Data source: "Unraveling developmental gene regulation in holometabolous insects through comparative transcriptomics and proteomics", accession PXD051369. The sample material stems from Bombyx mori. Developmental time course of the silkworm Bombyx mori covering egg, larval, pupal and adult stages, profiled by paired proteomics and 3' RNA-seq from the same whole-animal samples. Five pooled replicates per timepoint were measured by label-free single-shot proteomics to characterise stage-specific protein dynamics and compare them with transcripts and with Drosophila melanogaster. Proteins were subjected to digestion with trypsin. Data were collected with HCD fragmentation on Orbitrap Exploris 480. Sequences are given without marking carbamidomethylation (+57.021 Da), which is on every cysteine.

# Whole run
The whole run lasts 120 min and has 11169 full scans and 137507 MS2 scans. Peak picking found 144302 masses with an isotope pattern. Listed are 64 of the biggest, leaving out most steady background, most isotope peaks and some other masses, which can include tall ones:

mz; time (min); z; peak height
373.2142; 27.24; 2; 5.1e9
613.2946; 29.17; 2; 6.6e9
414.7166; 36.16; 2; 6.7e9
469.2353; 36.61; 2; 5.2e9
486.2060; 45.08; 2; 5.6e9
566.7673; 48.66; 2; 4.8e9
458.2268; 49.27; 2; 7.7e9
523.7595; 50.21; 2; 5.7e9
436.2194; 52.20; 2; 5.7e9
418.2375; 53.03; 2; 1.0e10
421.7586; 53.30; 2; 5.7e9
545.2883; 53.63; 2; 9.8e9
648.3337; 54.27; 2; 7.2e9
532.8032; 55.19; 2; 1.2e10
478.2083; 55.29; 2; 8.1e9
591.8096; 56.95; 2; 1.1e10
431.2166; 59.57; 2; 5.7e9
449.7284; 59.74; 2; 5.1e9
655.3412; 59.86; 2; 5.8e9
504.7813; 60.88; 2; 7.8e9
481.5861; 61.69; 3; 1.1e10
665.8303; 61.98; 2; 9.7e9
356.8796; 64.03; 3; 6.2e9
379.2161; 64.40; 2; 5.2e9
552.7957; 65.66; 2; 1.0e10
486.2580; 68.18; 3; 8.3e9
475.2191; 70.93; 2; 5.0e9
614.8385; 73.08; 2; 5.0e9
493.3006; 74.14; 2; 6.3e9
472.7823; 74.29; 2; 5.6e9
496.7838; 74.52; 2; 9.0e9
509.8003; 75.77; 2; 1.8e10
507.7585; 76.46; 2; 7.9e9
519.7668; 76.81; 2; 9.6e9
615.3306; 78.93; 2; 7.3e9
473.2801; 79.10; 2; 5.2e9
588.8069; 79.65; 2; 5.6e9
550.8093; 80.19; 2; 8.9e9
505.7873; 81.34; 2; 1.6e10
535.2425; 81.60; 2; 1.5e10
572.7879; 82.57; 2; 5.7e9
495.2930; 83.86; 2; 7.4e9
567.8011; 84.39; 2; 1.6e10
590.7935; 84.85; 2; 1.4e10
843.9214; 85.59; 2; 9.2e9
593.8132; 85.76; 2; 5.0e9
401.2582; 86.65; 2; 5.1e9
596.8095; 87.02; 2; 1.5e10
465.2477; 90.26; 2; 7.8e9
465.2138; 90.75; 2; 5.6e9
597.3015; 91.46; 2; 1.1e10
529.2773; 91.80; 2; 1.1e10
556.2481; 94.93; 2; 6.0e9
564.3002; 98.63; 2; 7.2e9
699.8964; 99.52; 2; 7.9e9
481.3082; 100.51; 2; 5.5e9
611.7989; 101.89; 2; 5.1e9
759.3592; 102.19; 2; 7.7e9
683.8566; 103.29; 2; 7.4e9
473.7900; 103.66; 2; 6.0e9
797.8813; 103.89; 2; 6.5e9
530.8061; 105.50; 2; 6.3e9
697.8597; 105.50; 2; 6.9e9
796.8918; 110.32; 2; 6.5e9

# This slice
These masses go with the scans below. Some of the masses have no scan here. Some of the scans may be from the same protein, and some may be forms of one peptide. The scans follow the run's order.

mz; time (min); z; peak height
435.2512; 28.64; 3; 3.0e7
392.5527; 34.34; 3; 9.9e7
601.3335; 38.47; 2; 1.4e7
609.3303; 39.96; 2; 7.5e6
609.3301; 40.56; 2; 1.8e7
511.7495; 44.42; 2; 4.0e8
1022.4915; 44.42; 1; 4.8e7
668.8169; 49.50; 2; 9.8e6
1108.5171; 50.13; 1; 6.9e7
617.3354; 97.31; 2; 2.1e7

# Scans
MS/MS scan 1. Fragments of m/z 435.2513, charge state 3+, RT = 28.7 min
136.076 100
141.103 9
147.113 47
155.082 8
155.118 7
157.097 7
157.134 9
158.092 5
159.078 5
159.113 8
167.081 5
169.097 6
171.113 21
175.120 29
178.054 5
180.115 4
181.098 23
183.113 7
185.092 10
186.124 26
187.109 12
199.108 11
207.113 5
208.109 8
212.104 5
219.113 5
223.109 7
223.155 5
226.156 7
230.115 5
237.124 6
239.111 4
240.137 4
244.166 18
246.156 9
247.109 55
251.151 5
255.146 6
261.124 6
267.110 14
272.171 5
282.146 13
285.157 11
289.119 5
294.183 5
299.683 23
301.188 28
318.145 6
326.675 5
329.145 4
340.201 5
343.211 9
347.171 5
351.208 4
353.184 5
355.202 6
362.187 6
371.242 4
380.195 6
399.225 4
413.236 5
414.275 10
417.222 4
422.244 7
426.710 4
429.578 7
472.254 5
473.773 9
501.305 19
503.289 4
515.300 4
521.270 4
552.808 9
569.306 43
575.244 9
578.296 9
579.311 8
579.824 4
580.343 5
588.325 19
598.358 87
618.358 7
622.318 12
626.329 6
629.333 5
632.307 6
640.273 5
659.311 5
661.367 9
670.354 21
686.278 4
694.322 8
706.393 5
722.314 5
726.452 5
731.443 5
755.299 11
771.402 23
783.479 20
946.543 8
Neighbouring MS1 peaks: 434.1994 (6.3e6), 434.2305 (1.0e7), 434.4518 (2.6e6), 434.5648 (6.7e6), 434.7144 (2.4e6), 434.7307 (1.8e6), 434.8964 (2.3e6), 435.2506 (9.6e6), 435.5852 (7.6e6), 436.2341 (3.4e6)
Candidate: KAGTYGKPSIGPK, high, 99%
Fragment ions: 136.076 imm(Y) | 147.113 y1 | 155.082 int GP | 157.097 int PS-CO | 159.078 int GT | 167.081 int PS-H2O | 171.113 int IG | 183.113 b2-NH3 | 185.092 int PS | 186.124 int GK | 212.104 int AGT-H2O | 226.156 y2-H2O | 230.115 int AGT | 240.137 b3-NH3 | 244.166 y2 | 299.683 y6^2+ | 301.188 y3 | 340.201 b4-H2O | 355.202 int PSIG | 414.275 y4 | 429.578 parent-NH3^3+ | 473.773 y9^2+ | 501.305 y5 | 521.270 b5 | 552.808 y11^2+ | 578.296 b6 | 580.343 y6-H2O | 588.325 y12^2+ | 598.358 y6 | 706.393 b7 | 726.452 y7 | 783.479 y8 | 946.543 y9

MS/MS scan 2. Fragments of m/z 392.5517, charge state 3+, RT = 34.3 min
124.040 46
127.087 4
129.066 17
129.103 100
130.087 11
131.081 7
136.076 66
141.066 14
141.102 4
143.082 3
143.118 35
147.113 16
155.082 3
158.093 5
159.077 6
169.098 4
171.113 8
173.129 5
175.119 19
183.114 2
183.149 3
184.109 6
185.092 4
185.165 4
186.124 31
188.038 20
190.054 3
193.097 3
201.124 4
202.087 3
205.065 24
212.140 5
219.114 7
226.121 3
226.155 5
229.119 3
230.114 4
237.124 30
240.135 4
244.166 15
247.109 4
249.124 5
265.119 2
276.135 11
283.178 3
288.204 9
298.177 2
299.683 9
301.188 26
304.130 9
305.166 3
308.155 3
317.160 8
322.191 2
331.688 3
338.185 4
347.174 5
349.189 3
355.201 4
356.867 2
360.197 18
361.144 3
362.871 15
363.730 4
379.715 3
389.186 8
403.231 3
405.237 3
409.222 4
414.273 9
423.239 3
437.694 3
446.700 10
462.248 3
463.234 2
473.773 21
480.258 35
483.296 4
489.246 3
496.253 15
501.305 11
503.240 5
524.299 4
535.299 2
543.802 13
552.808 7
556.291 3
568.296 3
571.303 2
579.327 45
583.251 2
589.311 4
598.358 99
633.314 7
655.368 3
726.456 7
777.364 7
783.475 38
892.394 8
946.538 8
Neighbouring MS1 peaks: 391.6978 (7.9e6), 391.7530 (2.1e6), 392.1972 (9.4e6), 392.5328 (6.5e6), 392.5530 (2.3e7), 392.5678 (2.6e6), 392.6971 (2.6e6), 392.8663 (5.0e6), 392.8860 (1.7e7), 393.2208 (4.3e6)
Relative to scan 1, the neutral mass is about 128.10 Da lighter. The peaks in common include scan 1's y5, y6, y6^2+, y7, y8, y9, y9^2+ and y11^2+.
Candidate: AGTYGKPSIGPK, high, 99%
Fragment ions: 129.066 b2 | 129.103 y1-H2O | 130.087 y1-NH3 | 136.076 imm(Y) | 147.113 y1 | 226.155 y2-H2O | 230.114 b3 | 244.166 y2 | 283.178 y3-H2O | 298.177 int PSI | 299.683 y6^2+ | 301.188 y3 | 349.189 int YGK | 355.201 int PSIG | 363.730 y7^2+ | 414.273 y4 | 473.773 y9^2+ | 483.296 y5-H2O | 501.305 y5 | 524.299 y10^2+ | 543.802 y11-H2O^2+ | 552.808 y11^2+ | 598.358 y6 | 726.456 y7 | 783.475 y8 | 946.538 y9

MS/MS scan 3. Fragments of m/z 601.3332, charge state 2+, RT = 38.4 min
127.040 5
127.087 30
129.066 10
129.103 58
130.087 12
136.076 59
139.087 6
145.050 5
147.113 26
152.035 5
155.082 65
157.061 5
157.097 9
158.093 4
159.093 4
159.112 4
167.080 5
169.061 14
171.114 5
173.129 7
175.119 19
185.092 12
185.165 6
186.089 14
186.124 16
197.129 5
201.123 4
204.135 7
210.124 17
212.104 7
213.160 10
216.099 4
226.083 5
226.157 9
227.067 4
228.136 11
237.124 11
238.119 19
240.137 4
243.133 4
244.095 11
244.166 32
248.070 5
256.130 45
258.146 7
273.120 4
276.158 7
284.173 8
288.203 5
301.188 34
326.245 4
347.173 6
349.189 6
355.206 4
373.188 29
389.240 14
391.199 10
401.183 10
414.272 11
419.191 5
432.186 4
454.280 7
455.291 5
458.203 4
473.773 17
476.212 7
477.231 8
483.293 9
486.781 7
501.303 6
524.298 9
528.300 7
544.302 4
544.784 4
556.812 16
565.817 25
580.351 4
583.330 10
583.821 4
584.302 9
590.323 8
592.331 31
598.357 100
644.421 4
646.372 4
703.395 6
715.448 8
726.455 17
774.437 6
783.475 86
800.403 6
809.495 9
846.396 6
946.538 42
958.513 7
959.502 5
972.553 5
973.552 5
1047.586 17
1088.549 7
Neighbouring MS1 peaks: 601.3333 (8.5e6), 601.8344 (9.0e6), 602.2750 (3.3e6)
Compared with scan 2, this peptide measures about 26.02 Da heavier. The peaks in common include scan 2's y4, y5, y6, y7, y8, y9, y9^2+ and y10^2+. Shifted by that mass: that scan's b2 to 155.082, b3 to 256.130.
Candidate: (+26)-AGTYGKPSIGPK, medium, 75%
Fragment ions: 127.087 a2 | 129.103 y1-H2O | 130.087 y1-NH3 | 136.076 imm(Y) | 147.113 y1 | 155.082 b2 | 157.097 int PS-CO | 167.080 int PS-H2O | 171.114 int IG | 173.129 int SI-CO | 185.092 int PS | 186.124 int GK | 201.123 int SI | 226.157 y2-H2O | 228.136 a3 | 238.119 b3-H2O | 240.137 int SIG-H2O | 244.166 y2 | 256.130 b3 | 258.146 int SIG | 301.188 y3 | 349.189 int YGK | 391.199 a4 | 401.183 b4-H2O | 414.272 y4 | 419.191 b4 | 458.203 b5-H2O | 473.773 y9^2+ | 476.212 b5 | 483.293 y5-H2O | 501.303 y5 | 524.298 y10^2+ | 580.351 y6-H2O | 592.331 parent-H2O^2+ | 598.357 y6 | 726.455 y7 | 783.475 y8 | 946.538 y9 | 1047.586 y10

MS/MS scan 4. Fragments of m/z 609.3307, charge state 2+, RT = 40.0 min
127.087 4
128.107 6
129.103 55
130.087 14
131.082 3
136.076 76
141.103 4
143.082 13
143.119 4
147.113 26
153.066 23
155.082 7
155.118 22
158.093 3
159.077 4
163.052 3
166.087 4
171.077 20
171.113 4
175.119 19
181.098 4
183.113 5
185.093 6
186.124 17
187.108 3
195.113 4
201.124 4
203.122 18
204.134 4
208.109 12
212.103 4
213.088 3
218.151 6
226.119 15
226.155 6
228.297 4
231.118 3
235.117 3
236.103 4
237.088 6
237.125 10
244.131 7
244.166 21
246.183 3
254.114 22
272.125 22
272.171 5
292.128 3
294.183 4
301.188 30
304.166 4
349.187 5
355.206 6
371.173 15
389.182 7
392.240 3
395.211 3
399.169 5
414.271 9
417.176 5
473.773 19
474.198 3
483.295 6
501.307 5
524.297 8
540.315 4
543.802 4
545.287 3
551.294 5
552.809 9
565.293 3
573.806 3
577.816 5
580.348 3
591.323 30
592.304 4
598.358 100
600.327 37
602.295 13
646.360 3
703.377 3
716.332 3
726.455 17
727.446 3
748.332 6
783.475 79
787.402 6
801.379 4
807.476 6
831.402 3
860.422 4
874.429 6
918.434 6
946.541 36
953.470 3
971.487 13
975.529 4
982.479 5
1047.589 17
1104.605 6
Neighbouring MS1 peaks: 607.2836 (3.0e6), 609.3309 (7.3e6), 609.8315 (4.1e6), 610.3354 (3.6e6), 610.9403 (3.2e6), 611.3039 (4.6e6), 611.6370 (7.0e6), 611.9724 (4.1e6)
Compared with scan 2, the neutral mass is about 42.01 Da heavier. Recurring here: scan 2's y5, y6, y7, y8, y9, y9^2+, y10^2+ and y11^2+. Shifted by that mass: that scan's b2 to 171.077, b3 to 272.125.
Candidate: (ac)-AGTYGKPSIGPK, fairly high, 90%
Fragment ions: 127.087 int GP-CO | 129.103 y1-H2O | 130.087 y1-NH3 | 131.082 int GT-CO | 136.076 imm(Y) | 143.082 a2 | 143.119 int IG-CO | 147.113 y1 | 153.066 b2-H2O | 155.082 int GP | 159.077 int GT | 171.077 b2 | 171.113 int IG | 183.113 int SI-H2O | 185.093 int PS | 186.124 int GK | 201.124 int SI | 226.155 y2-H2O | 244.131 a3 | 244.166 y2 | 254.114 b3-H2O | 272.125 b3 | 301.188 y3 | 349.187 int YGK | 392.240 y8^2+ | 414.271 y4 | 417.176 b4-H2O | 473.773 y9^2+ | 474.198 b5-H2O | 483.295 y5-H2O | 501.307 y5 | 524.297 y10^2+ | 543.802 y11-H2O^2+ | 552.809 y11^2+ | 580.348 y6-H2O | 598.358 y6 | 600.327 parent-H2O^2+ | 602.295 b6-H2O | 726.455 y7 | 783.475 y8 | 946.541 y9 | 1047.589 y10 | 1104.605 y11

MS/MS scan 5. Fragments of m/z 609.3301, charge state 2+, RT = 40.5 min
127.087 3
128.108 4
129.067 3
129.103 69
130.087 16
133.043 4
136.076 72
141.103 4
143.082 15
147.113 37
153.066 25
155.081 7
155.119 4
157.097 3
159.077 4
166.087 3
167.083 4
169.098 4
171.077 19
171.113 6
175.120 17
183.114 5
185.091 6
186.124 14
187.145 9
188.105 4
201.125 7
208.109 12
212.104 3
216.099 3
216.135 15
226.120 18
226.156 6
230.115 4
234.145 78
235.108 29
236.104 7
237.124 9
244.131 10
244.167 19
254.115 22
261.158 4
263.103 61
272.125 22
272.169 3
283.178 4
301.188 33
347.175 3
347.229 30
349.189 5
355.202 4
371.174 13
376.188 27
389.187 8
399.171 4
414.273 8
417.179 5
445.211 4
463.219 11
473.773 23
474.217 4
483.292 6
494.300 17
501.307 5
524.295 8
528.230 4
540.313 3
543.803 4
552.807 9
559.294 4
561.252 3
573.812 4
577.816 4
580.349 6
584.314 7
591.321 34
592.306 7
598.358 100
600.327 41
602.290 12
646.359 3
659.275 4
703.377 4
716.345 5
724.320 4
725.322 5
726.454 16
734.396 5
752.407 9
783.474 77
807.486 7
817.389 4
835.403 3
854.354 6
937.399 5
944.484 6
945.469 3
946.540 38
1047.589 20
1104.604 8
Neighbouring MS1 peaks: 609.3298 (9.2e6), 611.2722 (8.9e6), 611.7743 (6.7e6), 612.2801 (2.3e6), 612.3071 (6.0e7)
The same precursor as scan 4. The peaks in common include that scan's y7, y8, y9, y9^2+, y10, y10^2+, y11 and y11^2+.
Candidate: (ac)-AGTYGKPSIGPK, fairly high, 90%
Fragment ions: 127.087 int GP-CO | 129.103 y1-H2O | 130.087 y1-NH3 | 136.076 imm(Y) | 143.082 a2 | 147.113 y1 | 153.066 b2-H2O | 155.081 int GP | 157.097 int PS-CO | 159.077 int GT | 167.083 int PS-H2O | 171.077 b2 | 171.113 int IG | 183.114 int SI-H2O | 185.091 int PS | 186.124 int GK | 201.125 int SI | 226.156 y2-H2O | 244.131 a3 | 244.167 y2 | 254.115 b3-H2O | 272.125 b3 | 283.178 y3-H2O | 301.188 y3 | 349.189 int YGK | 355.202 int PSIG | 414.273 y4 | 417.179 b4-H2O | 473.773 y9^2+ | 483.292 y5-H2O | 501.307 y5 | 524.295 y10^2+ | 543.803 y11-H2O^2+ | 552.807 y11^2+ | 580.349 y6-H2O | 598.358 y6 | 600.327 parent-H2O^2+ | 602.290 b6-H2O | 726.454 y7 | 783.474 y8 | 946.540 y9 | 1047.589 y10 | 1104.604 y11

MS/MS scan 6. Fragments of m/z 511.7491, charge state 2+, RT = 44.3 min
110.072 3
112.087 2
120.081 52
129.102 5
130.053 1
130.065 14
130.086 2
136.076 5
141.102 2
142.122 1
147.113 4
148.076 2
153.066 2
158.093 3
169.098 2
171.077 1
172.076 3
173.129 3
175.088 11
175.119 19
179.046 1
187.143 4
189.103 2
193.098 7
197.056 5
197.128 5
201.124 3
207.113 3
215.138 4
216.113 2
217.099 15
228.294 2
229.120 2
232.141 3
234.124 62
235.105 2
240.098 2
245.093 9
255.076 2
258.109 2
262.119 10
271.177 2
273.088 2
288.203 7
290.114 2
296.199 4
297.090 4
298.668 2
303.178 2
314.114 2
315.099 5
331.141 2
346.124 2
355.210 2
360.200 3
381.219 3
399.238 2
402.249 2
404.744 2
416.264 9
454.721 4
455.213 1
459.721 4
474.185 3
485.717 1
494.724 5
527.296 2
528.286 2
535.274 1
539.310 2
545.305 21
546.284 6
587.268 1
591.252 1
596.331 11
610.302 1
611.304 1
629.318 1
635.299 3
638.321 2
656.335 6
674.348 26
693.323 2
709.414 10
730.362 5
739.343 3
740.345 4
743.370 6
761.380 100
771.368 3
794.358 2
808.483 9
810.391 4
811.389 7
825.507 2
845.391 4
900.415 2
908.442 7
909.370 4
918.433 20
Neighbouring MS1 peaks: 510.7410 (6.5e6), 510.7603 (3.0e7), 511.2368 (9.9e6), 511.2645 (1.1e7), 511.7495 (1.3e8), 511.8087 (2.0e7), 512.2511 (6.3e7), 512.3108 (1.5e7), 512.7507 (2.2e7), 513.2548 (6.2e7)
Candidate: NFSEEQLR, high, 99%
Fragment ions: 112.087 imm(R-NH3) | 120.081 imm(F) | 158.093 y1-NH3 | 175.119 y1 | 234.124 a2 | 240.098 int EQ-H2O | 245.093 b2-NH3 | 258.109 int EQ | 262.119 b2 | 271.177 y2-NH3 | 288.203 y2 | 331.141 b3-H2O | 346.124 int SEE | 399.238 y3-NH3 | 416.264 y3 | 474.185 int SEEQ | 527.296 y4-H2O | 545.305 y4 | 656.335 y5-H2O | 674.348 y5 | 743.370 y6-H2O | 761.380 y6 | 908.442 y7
Likely co-fragmented peptide: ITVLGHVQR [z=2] - 215.138 b2 | 303.178 y2 | 402.249 y3 | 596.331 y5 | 709.414 y6 | 808.483 y7

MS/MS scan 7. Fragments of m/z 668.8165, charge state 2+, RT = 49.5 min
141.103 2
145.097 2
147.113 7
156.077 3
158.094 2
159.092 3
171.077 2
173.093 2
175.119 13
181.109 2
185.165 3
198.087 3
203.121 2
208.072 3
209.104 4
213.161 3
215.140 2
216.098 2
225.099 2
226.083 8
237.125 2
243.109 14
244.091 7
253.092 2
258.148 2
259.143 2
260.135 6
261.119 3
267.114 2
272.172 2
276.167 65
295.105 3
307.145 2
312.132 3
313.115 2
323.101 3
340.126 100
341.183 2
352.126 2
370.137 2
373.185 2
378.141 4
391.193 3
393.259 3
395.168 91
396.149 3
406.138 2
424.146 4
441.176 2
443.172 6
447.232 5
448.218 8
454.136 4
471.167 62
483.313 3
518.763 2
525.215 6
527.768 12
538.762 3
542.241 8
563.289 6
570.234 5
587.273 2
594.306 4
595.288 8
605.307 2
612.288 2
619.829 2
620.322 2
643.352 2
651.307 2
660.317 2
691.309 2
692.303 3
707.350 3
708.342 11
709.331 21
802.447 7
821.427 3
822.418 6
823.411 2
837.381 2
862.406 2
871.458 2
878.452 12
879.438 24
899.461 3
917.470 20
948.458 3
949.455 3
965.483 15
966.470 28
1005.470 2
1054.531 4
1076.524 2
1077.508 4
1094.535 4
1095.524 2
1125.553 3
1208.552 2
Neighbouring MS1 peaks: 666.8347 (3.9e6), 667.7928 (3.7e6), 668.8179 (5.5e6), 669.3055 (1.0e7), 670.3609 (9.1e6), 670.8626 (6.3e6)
Candidate: GANQSGINFGN(deam)TR, high, 99%
Fragment ions: 158.094 y1-NH3 | 175.119 y1 | 225.099 b3-H2O | 226.083 b3-NH3 | 243.109 b3 | 258.148 int SGI | 259.143 y2-NH3 | 276.167 y2 | 373.185 y3-H2O | 391.193 y3 | 441.176 b5-NH3 | 448.218 y4 | 538.762 y10-H2O^2+ | 595.288 y5 | 660.317 parent-NH3^2+ | 691.309 y6-H2O | 692.303 y6-NH3 | 709.331 y6 | 822.418 y7 | 862.406 y8-NH3 | 879.438 y8 | 948.458 y9-H2O | 949.455 y9-NH3 | 966.470 y9 | 1076.524 y10-H2O | 1077.508 y10-NH3 | 1094.535 y10 | 1208.552 y11

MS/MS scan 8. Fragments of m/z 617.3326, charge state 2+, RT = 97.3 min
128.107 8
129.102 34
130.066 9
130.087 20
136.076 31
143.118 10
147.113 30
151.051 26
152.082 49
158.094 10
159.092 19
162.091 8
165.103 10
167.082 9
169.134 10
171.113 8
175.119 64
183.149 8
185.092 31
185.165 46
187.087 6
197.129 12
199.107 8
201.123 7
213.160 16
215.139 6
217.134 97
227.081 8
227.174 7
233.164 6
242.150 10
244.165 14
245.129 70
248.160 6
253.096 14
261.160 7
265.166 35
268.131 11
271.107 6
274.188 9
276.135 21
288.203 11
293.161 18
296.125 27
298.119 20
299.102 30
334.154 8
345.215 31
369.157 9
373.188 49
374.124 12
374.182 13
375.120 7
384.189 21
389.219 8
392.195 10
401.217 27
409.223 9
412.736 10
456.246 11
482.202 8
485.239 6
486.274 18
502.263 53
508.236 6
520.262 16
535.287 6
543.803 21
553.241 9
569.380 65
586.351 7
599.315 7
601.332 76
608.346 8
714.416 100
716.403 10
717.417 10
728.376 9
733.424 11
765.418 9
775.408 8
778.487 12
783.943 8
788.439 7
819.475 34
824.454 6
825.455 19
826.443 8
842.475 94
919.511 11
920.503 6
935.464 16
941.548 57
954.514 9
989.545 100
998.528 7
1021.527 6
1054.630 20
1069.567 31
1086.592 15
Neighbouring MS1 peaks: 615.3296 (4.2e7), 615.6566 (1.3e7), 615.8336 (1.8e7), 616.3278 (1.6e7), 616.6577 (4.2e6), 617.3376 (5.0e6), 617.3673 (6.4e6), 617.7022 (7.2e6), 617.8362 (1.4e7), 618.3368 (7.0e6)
Candidate: FPFQLVTPER, fairly high, 90%
Fragment ions: 158.094 y1-NH3 | 171.113 int TP-CO | 175.119 y1 | 185.165 int LV-CO | 199.107 int TP | 201.123 int VT | 213.160 int LV | 217.134 a2 | 242.150 int QL | 245.129 b2 | 276.135 int FQ | 373.188 int PFQ | 384.189 y3-NH3 | 389.219 int FQL | 392.195 b3 | 401.217 y3 | 412.736 y7-H2O^2+ | 485.239 y4-NH3 | 486.274 y8-H2O^2+ | 502.263 y4 | 520.262 b4 | 535.287 y9-NH3^2+ | 543.803 y9^2+ | 601.332 y5 | 714.416 y6 | 825.455 y7-NH3 | 842.475 y7 | 989.545 y8 | 1069.567 y9-NH3 | 1086.592 y9

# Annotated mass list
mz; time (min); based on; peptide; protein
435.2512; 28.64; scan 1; KAGTYGKPSIGPK; Transgelin (Q1HQ70)
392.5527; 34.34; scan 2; AGTYGKPSIGPK; Transgelin (Q1HQ70)
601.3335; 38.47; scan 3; (+26)-AGTYGKPSIGPK (uncertain); Transgelin (Q1HQ70), if the peptide is right
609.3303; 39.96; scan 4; (ac)-AGTYGKPSIGPK; Transgelin (Q1HQ70)
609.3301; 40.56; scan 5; (ac)-AGTYGKPSIGPK; Transgelin (Q1HQ70)
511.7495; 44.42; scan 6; NFSEEQLR; Transgelin (Q1HQ70)
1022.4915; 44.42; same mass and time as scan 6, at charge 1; NFSEEQLR; Transgelin (Q1HQ70)
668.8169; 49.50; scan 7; GANQSGINFGN(deam)TR; Transgelin (Q1HQ70)
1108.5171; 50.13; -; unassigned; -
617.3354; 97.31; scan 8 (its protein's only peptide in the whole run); FPFQLVTPER; Arf-GAP with dual PH domain-containing protein 1 (A0A8R2ARE8) (rests on one peptide)

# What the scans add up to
- Scans 1, 2, 4, 5, 6 and 7: 4 peptides of Transgelin (732906, Q1HQ70). These scans cover residues 132-144, 152-159 and 174-186 of its 188 residues. Scan 3 may belong here too.